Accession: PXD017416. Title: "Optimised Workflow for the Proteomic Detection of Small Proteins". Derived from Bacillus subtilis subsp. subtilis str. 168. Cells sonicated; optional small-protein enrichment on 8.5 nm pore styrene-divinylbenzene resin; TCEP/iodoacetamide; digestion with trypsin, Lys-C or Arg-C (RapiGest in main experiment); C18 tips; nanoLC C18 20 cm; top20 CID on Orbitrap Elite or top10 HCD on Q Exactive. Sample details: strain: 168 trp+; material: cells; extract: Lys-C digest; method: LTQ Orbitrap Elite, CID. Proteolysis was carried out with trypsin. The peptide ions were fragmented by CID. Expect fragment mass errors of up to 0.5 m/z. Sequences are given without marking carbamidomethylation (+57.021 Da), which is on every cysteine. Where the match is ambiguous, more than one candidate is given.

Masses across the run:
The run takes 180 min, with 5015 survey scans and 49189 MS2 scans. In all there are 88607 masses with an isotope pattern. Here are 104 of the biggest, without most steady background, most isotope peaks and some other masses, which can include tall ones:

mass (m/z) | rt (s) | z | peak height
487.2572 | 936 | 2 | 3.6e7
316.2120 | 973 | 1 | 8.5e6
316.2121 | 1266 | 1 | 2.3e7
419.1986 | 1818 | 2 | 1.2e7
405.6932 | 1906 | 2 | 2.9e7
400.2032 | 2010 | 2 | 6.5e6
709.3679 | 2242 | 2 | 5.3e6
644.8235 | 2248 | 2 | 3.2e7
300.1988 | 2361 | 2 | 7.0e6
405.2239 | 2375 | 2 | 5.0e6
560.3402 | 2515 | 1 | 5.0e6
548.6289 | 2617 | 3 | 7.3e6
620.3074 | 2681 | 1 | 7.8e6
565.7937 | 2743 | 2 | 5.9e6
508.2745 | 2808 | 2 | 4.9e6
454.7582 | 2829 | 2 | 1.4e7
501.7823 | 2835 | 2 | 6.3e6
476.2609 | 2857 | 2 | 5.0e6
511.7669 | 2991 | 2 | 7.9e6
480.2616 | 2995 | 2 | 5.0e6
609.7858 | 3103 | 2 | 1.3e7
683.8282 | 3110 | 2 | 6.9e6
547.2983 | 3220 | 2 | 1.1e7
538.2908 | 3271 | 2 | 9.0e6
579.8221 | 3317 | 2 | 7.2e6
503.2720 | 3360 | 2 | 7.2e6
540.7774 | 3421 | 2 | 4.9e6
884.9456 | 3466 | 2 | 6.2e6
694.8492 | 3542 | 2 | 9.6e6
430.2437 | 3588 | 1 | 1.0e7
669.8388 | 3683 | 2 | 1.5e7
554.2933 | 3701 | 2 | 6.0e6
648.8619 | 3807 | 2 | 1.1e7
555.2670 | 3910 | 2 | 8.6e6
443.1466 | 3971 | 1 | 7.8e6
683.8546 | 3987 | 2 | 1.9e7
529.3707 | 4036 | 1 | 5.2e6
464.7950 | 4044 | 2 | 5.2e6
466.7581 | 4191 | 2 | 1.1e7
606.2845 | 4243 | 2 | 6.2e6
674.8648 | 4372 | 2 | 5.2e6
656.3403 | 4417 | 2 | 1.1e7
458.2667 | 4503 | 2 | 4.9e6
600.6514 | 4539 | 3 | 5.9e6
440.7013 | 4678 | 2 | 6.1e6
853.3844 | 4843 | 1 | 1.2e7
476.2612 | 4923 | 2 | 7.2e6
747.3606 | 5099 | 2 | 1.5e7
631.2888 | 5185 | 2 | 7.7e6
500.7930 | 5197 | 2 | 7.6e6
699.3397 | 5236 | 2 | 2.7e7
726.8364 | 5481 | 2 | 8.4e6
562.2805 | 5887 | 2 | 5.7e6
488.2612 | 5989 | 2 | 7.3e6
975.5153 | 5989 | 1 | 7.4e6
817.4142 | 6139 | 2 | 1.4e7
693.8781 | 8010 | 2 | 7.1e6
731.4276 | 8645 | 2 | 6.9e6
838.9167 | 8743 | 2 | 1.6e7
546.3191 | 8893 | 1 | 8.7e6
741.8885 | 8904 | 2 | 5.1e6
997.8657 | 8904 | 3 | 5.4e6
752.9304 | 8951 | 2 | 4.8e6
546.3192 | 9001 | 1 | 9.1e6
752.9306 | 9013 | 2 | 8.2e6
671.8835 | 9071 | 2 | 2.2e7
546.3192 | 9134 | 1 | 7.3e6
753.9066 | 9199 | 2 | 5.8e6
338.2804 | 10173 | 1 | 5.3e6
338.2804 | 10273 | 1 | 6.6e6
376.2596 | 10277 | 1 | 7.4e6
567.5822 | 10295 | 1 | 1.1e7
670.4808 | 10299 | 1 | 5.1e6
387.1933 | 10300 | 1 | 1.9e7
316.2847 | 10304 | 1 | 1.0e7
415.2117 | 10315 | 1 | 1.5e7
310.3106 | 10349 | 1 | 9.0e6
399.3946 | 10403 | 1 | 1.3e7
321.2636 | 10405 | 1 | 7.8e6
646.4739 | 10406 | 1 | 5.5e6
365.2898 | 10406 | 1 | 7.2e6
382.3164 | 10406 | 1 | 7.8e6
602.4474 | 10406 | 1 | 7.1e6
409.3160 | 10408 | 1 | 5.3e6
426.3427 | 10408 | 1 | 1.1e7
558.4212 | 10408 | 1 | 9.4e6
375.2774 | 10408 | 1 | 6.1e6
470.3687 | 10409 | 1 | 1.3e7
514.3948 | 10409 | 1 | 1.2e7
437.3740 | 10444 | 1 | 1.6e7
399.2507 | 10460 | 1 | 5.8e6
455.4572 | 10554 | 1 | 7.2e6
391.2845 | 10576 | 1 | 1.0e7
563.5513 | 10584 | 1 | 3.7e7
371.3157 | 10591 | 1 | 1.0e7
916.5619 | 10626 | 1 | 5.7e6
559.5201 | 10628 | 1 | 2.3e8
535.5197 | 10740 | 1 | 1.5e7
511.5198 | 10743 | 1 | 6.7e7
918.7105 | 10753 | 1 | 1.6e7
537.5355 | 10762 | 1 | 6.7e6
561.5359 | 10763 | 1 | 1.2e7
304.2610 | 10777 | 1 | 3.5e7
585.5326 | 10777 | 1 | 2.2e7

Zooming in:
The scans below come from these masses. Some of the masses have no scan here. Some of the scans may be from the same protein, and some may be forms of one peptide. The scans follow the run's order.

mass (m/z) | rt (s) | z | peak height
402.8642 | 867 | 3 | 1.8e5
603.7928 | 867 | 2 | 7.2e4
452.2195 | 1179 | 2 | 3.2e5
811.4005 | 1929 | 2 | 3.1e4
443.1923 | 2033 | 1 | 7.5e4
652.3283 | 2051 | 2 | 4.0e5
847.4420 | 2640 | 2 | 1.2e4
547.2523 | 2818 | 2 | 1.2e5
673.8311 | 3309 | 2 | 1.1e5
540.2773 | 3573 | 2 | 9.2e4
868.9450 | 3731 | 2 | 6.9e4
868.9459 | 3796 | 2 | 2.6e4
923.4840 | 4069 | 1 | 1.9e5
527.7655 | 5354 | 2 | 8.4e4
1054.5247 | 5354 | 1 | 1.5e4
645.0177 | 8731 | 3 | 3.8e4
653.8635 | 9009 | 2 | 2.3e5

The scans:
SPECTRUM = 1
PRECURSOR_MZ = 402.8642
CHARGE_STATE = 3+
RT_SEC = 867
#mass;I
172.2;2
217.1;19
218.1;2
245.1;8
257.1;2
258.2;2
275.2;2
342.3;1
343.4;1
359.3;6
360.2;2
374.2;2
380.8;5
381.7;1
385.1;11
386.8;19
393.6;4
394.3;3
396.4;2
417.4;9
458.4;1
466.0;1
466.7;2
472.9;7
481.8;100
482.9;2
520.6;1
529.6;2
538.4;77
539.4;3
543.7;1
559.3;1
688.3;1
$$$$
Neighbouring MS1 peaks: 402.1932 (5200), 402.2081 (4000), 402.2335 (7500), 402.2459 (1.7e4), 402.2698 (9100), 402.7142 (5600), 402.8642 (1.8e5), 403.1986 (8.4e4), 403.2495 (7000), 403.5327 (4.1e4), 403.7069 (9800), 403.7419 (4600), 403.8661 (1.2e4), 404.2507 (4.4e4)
Candidate sequences:
#1 MLEGRTDEQK (0.99)
Protein: 2-hydroxymuconate tautomerase (ywhB, P70994)
Marked peaks: 217.1: a2 | 245.1: b2 | 275.2: y2 | 359.3: y9+++ | 374.2: b3 | 417.4: y7++ | 472.9: y8-H2O++ | 481.8: y8++ | 538.4: y9++

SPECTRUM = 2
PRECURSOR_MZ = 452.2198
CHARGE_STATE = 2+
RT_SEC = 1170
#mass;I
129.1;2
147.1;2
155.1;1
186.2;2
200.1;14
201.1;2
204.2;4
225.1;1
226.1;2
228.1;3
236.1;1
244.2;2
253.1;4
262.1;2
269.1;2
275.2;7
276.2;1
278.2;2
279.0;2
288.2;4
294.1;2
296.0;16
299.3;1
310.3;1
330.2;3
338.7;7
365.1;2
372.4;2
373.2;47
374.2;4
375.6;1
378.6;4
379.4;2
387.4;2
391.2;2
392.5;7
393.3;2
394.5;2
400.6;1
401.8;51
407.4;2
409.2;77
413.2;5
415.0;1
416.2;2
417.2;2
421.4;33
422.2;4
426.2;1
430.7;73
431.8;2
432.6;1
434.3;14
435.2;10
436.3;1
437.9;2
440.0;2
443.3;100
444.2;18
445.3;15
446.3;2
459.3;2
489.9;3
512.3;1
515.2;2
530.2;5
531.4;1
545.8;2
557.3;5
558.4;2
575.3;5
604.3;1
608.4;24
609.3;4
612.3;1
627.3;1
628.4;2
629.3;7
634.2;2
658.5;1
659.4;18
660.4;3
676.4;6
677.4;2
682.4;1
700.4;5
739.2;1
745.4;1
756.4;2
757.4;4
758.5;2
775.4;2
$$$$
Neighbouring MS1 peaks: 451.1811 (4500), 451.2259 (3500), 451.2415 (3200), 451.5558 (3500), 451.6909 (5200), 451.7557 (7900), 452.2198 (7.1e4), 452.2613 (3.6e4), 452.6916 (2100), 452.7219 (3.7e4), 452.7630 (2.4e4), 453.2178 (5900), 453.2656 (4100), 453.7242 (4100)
Candidate sequences:
#1 [+43.0058]-DHYAVAGK (0.80)
#2 something else (0.20)
Protein: 2-hydroxymuconate tautomerase (ywhB, P70994), if the peptide is right
Marked peaks: 186.2: y2-H2O | 204.2: y2 | 275.2: y3 | 278.2: b2-H2O | 296.0: b2 | 373.2: y7++ | 443.3: p-H2O++ | 445.3: y5 | 446.3: y5 isotope | 530.2: b4 | 531.4: b4 isotope | 608.4: y6 | 609.3: y6 isotope | 629.3: b5 | 700.4: b6 | 757.4: b7 | 758.5: b7 isotope

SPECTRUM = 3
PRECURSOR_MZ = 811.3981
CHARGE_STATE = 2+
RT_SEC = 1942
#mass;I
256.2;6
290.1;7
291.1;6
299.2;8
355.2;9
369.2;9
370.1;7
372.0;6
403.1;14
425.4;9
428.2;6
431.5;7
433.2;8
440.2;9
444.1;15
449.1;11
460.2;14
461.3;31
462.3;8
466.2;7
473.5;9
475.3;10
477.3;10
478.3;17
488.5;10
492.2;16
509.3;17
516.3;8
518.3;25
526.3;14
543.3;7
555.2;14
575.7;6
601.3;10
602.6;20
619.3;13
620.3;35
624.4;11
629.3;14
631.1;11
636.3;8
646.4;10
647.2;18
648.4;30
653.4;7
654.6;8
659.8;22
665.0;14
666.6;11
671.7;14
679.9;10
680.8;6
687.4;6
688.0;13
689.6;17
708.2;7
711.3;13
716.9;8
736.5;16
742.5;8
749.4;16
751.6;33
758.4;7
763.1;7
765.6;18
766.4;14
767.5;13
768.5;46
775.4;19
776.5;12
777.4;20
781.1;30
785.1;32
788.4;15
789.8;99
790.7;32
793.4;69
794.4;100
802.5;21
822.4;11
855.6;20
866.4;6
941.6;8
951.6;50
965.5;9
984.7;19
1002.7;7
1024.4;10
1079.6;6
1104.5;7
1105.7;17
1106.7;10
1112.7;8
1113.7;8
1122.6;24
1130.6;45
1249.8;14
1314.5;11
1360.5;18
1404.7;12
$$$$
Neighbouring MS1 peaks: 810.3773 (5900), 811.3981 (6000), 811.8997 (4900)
Candidate sequences:
#1 [+43.0058]-VTEAVKETTGASEEK (0.45)
#2 VTEAVK[+43.0058]ETTGASEEK (0.30)
#3 something else (0.25)
Protein: 2-hydroxymuconate tautomerase (ywhB, P70994), if the peptide is right
Marked peaks, taking the likeliest candidate: 355.2: b3-H2O | 444.1: b4 | 475.3: y4-NH3 | 492.2: y4 | 543.3: b5 | 620.3: y6 | 653.4: b6-H2O | 802.5: p-H2O++ | 822.4: y8 | 951.6: y9 | 1002.7: b9 | 1079.6: y10 | 1112.7: b11-H2O | 1130.6: b11 | 1249.8: y12

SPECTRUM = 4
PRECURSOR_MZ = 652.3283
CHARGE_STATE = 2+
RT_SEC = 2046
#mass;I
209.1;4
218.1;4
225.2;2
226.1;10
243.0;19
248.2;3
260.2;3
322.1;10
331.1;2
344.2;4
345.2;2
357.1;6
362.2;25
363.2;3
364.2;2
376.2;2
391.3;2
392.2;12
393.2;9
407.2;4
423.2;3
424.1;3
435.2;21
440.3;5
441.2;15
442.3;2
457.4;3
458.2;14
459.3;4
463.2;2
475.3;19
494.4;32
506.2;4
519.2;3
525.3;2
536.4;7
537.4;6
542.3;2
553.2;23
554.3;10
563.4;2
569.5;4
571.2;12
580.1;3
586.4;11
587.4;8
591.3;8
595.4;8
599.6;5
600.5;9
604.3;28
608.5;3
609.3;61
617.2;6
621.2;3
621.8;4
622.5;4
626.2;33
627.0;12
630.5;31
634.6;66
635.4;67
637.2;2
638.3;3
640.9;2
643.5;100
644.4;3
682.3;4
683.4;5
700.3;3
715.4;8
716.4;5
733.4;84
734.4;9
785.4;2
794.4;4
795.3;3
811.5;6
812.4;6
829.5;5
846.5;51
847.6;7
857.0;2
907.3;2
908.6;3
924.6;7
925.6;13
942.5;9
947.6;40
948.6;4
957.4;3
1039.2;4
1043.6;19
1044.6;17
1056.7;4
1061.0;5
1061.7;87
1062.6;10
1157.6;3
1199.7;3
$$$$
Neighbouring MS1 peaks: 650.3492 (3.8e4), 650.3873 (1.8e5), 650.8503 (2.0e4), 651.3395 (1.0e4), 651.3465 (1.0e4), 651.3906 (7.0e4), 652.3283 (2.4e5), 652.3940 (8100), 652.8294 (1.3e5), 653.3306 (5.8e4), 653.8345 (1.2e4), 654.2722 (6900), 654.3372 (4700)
Candidate sequences:
#1 NQNTIEEINTK (0.99)
Protein: Lipoate-protein ligase LplJ (lplJ, O07608)
Marked peaks: 225.2: b2-H2O | 226.1: b2-NH3 | 243.0: b2 | 248.2: y2 | 344.2: y3-H2O | 357.1: b3 | 362.2: y3 | 363.2: y3 isotope | 440.3: b4-H2O | 441.2: b4-NH3 | 442.3: b4-NH3 isotope | 457.4: y4-H2O | 458.2: b4 | 459.3: b4 isotope | 475.3: y4 | 553.2: b5-H2O | 571.2: b5 | 586.4: y5-H2O or y10-H2O++ | 604.3: y5 | 643.5: p-H2O++ | 682.3: b6-H2O | 683.4: b6-NH3 | 700.3: b6 | 715.4: y6-H2O | 733.4: y6 | 734.4: y6 isotope | 811.5: b7-H2O | 812.4: b7-NH3 | 846.5: y7 | 847.6: y7 isotope | 924.6: b8-H2O | 942.5: b8 | 947.6: y8 | 948.6: y8 isotope | 1043.6: y9-H2O | 1061.7: y9 | 1062.6: y9 isotope | 1157.6: b10

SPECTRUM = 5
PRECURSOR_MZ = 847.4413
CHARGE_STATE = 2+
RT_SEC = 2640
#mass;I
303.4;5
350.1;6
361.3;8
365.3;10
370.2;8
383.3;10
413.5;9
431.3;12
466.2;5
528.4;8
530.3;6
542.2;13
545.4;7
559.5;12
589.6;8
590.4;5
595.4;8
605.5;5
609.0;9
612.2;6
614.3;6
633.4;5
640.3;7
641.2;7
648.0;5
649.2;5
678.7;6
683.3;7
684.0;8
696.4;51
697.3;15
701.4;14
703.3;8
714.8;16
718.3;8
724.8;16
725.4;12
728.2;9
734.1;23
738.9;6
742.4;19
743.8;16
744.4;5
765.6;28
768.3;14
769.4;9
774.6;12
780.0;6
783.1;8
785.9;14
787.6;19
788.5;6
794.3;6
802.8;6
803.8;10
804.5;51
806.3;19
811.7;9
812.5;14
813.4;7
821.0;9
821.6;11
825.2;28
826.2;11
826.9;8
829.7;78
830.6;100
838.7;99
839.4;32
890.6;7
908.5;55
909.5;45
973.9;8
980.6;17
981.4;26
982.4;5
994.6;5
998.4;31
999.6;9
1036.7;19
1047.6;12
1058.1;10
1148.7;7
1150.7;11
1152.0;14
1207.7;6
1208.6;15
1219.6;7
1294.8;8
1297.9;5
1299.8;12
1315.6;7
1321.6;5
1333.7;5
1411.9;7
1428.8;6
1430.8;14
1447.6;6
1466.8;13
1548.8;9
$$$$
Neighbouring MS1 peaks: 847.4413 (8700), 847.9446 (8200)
Candidate sequences:
#1 QVTASGNKPDTSFITK (0.50)
#2 QVTASGNKPDTSFLTK (0.50)
Protein: Carboxypeptidase 1 (ypwA, P50848)
Marked peaks, taking the likeliest candidate: 361.3: y3 | 383.3: b4-NH3 | 595.4: y5 | 640.3: b7-H2O | 641.2: b7-NH3 | 648.0: y12++ | 683.3: y13++ | 696.4: y6 | 697.3: y6 isotope | 734.1: y14++ | 768.3: b8-H2O | 769.4: b8-H2O isotope | 774.6: b15++ or y15-H2O++ | 794.3: y7-NH3 | 838.7: p-H2O++ | 839.4: p-NH3++ | 908.5: y8 | 980.6: b10-H2O | 981.4: b10-NH3 | 982.4: b10-NH3 isotope | 998.4: b10 | 999.6: b10 isotope | 1036.7: y9 | 1150.7: y10 | 1207.7: y11 | 1294.8: y12 | 1315.6: b13-H2O | 1333.7: b13 | 1428.8: b14-H2O | 1466.8: y14 | 1548.8: y15-NH3

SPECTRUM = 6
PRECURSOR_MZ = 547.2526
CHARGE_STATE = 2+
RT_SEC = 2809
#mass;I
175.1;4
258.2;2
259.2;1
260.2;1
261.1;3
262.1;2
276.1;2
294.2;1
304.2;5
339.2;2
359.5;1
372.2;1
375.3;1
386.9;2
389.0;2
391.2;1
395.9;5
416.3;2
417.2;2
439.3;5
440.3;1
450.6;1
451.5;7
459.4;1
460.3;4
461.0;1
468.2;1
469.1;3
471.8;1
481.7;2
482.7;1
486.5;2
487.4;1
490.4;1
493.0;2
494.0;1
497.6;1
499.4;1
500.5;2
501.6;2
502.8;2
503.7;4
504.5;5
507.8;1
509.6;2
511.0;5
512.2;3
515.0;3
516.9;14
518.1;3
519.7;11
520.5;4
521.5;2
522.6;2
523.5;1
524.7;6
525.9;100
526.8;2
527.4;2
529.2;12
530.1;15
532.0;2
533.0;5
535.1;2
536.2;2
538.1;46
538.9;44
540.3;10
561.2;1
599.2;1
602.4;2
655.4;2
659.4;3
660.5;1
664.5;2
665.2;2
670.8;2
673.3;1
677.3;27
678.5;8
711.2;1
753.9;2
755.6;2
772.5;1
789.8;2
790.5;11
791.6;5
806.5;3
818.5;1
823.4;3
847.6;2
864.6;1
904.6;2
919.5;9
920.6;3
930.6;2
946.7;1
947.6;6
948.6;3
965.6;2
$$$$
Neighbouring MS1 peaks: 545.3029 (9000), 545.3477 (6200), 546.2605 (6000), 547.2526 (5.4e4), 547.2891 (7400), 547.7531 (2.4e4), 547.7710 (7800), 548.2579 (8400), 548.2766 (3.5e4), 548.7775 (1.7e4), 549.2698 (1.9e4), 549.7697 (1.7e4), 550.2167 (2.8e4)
Candidate sequences:
#1 [+43.0058]-MEIHTYEK (0.85)
#2 something else (0.15)
Protein: Carboxypeptidase 1 (ypwA, P50848)
Marked peaks: 175.1: b1 | 304.2: b2 | 339.2: y5++ | 395.9: y6++ | 439.3: y3 | 440.3: y3 isotope | 460.3: y7++ | 538.1: p-H2O++ | 540.3: y4 | 655.4: b5 | 659.4: y5-H2O | 660.5: y5-H2O isotope | 677.3: y5 | 678.5: y5 isotope | 790.5: y6 | 791.6: y6 isotope | 919.5: y7 | 920.6: y7 isotope | 947.6: b7 | 948.6: b7 isotope

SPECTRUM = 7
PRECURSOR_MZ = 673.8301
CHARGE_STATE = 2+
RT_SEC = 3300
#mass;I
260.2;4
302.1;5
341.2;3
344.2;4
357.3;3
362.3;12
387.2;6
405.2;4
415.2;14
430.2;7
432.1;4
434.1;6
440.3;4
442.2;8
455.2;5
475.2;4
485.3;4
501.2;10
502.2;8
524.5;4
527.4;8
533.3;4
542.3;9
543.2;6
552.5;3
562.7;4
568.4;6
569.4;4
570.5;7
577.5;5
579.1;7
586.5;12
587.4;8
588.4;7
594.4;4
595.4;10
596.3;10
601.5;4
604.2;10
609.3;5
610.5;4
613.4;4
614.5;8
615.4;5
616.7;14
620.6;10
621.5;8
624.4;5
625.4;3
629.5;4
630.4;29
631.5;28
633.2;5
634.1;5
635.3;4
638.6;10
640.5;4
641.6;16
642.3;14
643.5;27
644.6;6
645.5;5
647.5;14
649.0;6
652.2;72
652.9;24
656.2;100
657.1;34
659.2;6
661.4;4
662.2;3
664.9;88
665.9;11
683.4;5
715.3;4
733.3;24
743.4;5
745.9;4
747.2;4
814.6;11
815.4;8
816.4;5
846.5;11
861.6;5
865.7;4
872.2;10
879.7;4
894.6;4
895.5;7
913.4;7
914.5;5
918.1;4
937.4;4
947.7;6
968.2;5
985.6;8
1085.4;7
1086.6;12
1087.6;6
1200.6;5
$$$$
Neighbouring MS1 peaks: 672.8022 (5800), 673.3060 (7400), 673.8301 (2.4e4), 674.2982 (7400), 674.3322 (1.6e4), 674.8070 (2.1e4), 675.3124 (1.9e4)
Against scan 4, this peptide measures about 43.00 Da heavier. The peaks in common include that scan's y3, y4, y5, y6 and y7. Moved by the same mass: scan 4's b4 to 501.2, b5 to 614.5, b6 to 743.4, b8 to 985.6, b10 to 1200.6.
Candidate sequences:
#1 [+43.0058]-NQNTIEEINTK (0.70)
#2 something else (0.30)
Protein: Lipoate-protein ligase LplJ (lplJ, O07608), if the peptide is right
Marked peaks: 344.2: y3-H2O | 362.3: y3 | 475.2: y4 | 501.2: b4 | 595.4: y10++ | 596.3: b5-H2O | 604.2: y5 | 614.5: b5 | 664.9: p-H2O++ | 733.3: y6 | 743.4: b6 | 846.5: y7 | 872.2: b7 | 985.6: b8 | 1200.6: b10

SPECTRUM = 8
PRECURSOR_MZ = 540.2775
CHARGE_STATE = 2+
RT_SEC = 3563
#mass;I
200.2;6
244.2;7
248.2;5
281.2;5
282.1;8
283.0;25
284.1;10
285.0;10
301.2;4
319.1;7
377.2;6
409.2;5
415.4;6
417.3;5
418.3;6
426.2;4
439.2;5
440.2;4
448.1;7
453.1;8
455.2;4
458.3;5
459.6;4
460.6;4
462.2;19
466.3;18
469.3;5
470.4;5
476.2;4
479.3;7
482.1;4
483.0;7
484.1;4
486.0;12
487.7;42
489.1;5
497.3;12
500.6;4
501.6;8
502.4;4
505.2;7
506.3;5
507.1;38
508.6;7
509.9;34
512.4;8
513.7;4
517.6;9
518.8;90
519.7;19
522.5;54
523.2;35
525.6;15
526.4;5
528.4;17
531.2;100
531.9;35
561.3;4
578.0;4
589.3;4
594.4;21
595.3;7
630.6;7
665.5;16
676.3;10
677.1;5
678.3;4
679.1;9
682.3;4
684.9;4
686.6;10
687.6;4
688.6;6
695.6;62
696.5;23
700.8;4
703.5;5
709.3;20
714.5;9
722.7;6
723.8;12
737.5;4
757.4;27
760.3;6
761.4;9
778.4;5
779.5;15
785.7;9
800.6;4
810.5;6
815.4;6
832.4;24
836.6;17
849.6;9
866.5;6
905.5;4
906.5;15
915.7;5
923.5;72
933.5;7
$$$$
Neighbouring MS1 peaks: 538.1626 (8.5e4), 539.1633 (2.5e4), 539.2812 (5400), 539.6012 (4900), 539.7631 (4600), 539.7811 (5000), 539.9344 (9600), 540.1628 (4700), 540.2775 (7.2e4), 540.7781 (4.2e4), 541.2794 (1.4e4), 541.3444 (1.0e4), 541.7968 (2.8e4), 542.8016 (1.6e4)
Candidate sequences:
#1 [+43.0058]-ISGNAQFATK (0.80)
#2 something else (0.20)
Protein: Lipoate-protein ligase LplJ (lplJ, O07608), if the peptide is right
Marked peaks: 244.2: b2 | 248.2: y2 | 301.2: b3 | 466.3: y4 | 469.3: b5-NH3 | 531.2: p-H2O++ | 594.4: y5 | 595.3: y5 isotope | 665.5: y6 | 761.4: b7 | 779.5: y7 | 815.4: b8-NH3 | 832.4: b8 | 836.6: y8 | 906.5: y9-NH3 | 923.5: y9 | 933.5: b9

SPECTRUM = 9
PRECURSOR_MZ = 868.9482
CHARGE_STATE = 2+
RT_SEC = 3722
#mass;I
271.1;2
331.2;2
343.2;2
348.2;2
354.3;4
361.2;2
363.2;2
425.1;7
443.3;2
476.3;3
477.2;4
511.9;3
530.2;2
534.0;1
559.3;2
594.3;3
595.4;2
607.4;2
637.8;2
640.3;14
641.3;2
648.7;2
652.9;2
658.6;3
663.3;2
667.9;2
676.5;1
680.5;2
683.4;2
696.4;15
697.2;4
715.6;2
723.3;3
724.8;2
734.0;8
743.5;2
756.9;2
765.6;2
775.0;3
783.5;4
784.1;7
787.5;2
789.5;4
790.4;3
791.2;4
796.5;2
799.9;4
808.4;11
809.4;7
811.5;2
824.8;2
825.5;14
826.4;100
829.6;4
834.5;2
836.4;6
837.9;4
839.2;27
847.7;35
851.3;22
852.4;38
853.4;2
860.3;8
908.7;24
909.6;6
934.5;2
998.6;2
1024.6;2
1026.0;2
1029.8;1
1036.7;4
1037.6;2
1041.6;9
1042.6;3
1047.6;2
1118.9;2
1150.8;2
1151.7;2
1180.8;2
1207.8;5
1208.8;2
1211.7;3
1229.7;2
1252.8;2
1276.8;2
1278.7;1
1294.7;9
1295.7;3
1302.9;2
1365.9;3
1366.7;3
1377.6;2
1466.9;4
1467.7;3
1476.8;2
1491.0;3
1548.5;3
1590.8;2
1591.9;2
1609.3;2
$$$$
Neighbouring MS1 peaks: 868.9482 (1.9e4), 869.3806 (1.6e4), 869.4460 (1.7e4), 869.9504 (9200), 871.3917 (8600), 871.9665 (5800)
Candidate sequences:
#1 [+43.0058]-QVTASGNKPDTSFITK (0.45)
#2 [+43.0058]-QVTASGNKPDTSFLTK (0.45)
Protein: Carboxypeptidase 1 (ypwA, P50848)
Marked peaks, taking the likeliest candidate: 354.3: b3-H2O | 530.2: b5 | 559.3: a6 | 696.4: y6 | 734.0: y14++ | 783.5: y15++ | 829.6: b8 | 908.7: y8 | 1024.6: b10-NH3 | 1036.7: y9 | 1037.6: y9 isotope | 1041.6: b10 | 1042.6: b10 isotope | 1150.8: y10 | 1207.8: y11 | 1208.8: y11 isotope | 1211.7: b12-H2O | 1229.7: b12 | 1294.7: y12 | 1295.7: y12 isotope | 1365.9: y13 | 1366.7: y13 isotope | 1466.9: y14 | 1467.7: y14 isotope | 1590.8: b15 | 1591.9: b15 isotope

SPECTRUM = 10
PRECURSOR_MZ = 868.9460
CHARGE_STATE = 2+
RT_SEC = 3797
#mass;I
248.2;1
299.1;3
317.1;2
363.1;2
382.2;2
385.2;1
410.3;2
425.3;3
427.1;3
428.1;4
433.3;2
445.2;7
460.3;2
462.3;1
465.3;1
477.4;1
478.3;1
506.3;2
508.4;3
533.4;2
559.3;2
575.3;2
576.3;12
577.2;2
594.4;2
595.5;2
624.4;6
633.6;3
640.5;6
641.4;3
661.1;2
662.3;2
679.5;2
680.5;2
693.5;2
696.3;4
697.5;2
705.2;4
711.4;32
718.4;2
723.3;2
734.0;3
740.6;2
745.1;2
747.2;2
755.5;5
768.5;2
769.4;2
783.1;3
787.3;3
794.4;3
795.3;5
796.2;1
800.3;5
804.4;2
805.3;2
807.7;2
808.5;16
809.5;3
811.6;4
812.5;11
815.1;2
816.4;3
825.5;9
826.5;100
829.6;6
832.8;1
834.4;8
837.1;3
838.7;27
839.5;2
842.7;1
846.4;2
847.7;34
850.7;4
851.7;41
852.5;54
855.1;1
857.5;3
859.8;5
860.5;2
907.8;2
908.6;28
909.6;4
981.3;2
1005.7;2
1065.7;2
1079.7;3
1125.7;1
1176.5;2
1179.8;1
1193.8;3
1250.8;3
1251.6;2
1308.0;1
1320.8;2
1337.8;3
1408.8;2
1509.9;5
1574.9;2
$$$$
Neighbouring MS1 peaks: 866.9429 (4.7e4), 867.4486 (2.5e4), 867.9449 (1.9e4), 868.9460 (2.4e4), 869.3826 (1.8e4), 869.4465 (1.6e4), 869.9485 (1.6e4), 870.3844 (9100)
Candidate sequences:
#1 QVTASGNK[+43.0058]PDTSFITK (0.45)
#2 QVTASGNK[+43.0058]PDTSFLTK (0.45)
Protein: Carboxypeptidase 1 (ypwA, P50848)
Marked peaks, taking the likeliest candidate: 508.4: y4 | 595.5: y5 | 640.5: b7-H2O | 755.5: y14++ | 794.4: y7-NH3 | 812.5: b8-NH3 | 829.6: b8 | 908.6: y8 | 1079.7: y9 | 1193.8: y10 | 1250.8: y11 | 1320.8: y12-NH3 | 1337.8: y12 | 1509.9: y14

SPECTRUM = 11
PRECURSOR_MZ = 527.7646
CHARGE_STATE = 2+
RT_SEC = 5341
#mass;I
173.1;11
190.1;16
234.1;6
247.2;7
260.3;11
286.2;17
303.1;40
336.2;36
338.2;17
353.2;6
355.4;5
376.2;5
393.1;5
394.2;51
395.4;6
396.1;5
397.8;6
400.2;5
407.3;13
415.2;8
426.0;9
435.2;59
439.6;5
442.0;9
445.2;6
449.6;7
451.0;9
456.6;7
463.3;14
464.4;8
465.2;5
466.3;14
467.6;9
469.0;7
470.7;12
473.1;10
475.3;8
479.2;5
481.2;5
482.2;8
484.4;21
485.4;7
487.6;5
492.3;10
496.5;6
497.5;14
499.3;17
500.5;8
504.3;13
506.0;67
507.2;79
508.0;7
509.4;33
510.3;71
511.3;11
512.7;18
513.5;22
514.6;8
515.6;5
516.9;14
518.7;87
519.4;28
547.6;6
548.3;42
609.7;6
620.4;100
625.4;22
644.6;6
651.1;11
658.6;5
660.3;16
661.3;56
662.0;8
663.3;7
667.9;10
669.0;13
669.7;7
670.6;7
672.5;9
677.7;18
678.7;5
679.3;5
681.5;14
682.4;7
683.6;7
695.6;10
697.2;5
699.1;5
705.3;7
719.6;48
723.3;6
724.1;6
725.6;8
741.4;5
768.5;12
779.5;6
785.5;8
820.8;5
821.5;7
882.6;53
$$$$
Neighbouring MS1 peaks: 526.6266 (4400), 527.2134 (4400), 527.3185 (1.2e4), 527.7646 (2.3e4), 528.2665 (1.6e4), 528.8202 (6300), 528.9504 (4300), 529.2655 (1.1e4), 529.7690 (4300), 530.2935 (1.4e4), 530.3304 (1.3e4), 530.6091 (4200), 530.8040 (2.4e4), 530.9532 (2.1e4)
Candidate sequences:
#1 [+43.0058]-EYVILCSK (0.90)
Protein: Carboxypeptidase 1 (ypwA, P50848)
Marked peaks: 173.1: b1 | 234.1: y2 | 336.2: b2 | 376.2: y3-H2O | 394.2: y3 | 407.3: a3 | 435.2: b3 | 442.0: y7++ | 507.2: y4 | 508.0: y4 isotope | 518.7: p-H2O++ | 548.3: b4 | 620.4: y5 | 661.3: b5 | 719.6: y6 | 821.5: b6 | 882.6: y7

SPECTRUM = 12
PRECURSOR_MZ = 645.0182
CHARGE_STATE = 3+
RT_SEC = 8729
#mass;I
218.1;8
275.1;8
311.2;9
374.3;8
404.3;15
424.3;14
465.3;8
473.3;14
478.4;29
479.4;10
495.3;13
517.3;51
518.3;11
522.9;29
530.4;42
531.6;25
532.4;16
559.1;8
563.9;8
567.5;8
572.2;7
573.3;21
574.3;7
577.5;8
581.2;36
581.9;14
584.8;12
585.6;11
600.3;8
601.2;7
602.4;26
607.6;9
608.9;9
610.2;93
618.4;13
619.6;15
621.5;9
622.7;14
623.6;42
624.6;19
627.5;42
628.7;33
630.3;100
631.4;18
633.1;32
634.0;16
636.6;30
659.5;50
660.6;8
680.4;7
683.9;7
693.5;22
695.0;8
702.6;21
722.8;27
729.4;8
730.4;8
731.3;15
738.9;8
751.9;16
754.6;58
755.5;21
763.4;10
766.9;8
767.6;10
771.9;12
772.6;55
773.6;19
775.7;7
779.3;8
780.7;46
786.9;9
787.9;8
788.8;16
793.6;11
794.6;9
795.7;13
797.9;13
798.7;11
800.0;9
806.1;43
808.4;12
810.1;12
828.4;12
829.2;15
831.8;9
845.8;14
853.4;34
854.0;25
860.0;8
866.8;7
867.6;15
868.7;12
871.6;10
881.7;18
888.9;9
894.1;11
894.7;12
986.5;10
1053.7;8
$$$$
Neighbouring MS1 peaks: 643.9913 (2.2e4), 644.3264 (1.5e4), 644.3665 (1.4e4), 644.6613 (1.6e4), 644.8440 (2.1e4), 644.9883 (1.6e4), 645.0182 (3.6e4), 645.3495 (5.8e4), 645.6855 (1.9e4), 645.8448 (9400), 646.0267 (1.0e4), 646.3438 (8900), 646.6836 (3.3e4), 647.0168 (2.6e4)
Candidate sequences:
#1 QYERSVIADVLEGVNLK (0.99)
Protein: Lipoate-protein ligase LplJ (lplJ, O07608)
Marked peaks: 275.1: b2-NH3 | 374.3: y3 | 404.3: b3-NH3 | 473.3: y4 | 530.4: y5 | 581.2: b10++ | 659.5: y6 | 660.6: y6 isotope | 702.6: b12++ | 731.3: b13++ | 763.4: b6 | 772.6: y7 | 773.6: y7 isotope | 780.7: b14++ | 871.6: y8 | 894.1: b16++ or y16-H2O++ | 986.5: y9

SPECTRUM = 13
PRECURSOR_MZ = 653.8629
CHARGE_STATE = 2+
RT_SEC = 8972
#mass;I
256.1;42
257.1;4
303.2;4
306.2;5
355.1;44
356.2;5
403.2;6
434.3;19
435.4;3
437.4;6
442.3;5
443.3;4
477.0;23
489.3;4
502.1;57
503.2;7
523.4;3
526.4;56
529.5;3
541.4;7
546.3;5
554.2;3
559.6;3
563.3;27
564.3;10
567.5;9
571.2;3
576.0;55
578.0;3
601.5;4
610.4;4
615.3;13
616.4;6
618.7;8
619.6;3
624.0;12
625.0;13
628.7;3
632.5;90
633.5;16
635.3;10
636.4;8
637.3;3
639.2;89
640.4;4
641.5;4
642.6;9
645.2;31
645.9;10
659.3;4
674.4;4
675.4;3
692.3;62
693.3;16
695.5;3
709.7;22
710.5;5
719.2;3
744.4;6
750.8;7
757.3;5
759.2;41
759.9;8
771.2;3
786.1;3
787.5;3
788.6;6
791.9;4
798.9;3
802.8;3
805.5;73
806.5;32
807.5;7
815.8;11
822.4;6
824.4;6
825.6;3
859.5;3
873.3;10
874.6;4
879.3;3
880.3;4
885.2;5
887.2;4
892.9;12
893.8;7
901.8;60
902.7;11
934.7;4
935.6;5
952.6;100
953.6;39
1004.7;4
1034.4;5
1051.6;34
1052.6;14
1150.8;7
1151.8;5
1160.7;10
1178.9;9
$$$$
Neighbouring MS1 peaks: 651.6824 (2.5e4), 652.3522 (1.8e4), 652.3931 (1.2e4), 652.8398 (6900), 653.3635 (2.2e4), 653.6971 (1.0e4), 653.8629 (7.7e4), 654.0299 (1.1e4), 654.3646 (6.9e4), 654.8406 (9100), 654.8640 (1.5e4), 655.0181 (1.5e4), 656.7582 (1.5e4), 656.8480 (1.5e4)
Candidate sequences:
#1 [+43.0058]-IVVFIEEMRK (0.90)
Protein: 2-hydroxymuconate tautomerase (ywhB, P70994)
Marked peaks: 256.1: b2 | 303.2: y2 | 355.1: b3 | 356.2: b3 isotope | 434.3: y3 | 435.4: y3 isotope | 477.0: y7++ | 526.4: y8++ | 546.3: y4-NH3 | 563.3: y4 | 564.3: y4 isotope | 576.0: y9++ | 615.3: b5 | 616.4: b5 isotope | 645.2: p-H2O++ | 674.4: y5-H2O | 692.3: y5 | 693.3: y5 isotope | 744.4: b6 | 787.5: y6-H2O | 805.5: y6 | 806.5: y6 isotope | 952.6: y7 | 953.6: y7 isotope | 1051.6: y8 | 1052.6: y8 isotope | 1160.7: b9

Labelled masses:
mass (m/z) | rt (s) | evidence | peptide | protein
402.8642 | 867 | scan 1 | MLEGRTDEQK | ywhB
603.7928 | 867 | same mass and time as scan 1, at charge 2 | MLEGRTDEQK | ywhB
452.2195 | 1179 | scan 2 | [+43.0058]-DHYAVAGK (uncertain) | ywhB, if the peptide is right
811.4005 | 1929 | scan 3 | [+43.0058]-VTEAVKETTGASEEK (only a guess) | ywhB, if the peptide is right
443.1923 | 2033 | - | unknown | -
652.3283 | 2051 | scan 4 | NQNTIEEINTK | lplJ
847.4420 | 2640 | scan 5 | QVTASGNKPDTSFITK (I or L uncertain) | ypwA
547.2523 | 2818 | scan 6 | [+43.0058]-MEIHTYEK | ypwA
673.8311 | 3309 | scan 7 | [+43.0058]-NQNTIEEINTK (uncertain) | lplJ, if the peptide is right
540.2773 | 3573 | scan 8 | [+43.0058]-ISGNAQFATK (uncertain) | lplJ, if the peptide is right
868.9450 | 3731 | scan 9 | [+43.0058]-QVTASGNKPDTSFITK (I or L uncertain) | ypwA
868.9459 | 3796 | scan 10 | QVTASGNK[+43.0058]PDTSFITK (I or L uncertain) | ypwA
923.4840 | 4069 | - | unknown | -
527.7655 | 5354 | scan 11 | [+43.0058]-EYVILCSK | ypwA
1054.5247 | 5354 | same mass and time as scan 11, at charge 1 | [+43.0058]-EYVILCSK | ypwA
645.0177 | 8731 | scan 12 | QYERSVIADVLEGVNLK | lplJ
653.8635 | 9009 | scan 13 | [+43.0058]-IVVFIEEMRK | ywhB

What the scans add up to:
- Scans 1 and 13: 2 peptides of 2-hydroxymuconate tautomerase (ywhB, P70994). These scans cover residues 8-17 and 39-48 of its 62 residues. Scans 2 and 3 may belong here too.
- Scans 4 and 12: 2 peptides of Lipoate-protein ligase LplJ (lplJ, O07608). These scans cover residues 47-57 and 299-315 of its 331 residues. Scans 7 and 8 may belong here too.
- Scans 5, 6, 9, 10 and 11: 3 peptides of Carboxypeptidase 1 (ypwA, P50848). These scans cover residues 1-8, 105-112 and 187-202 of its 501 residues.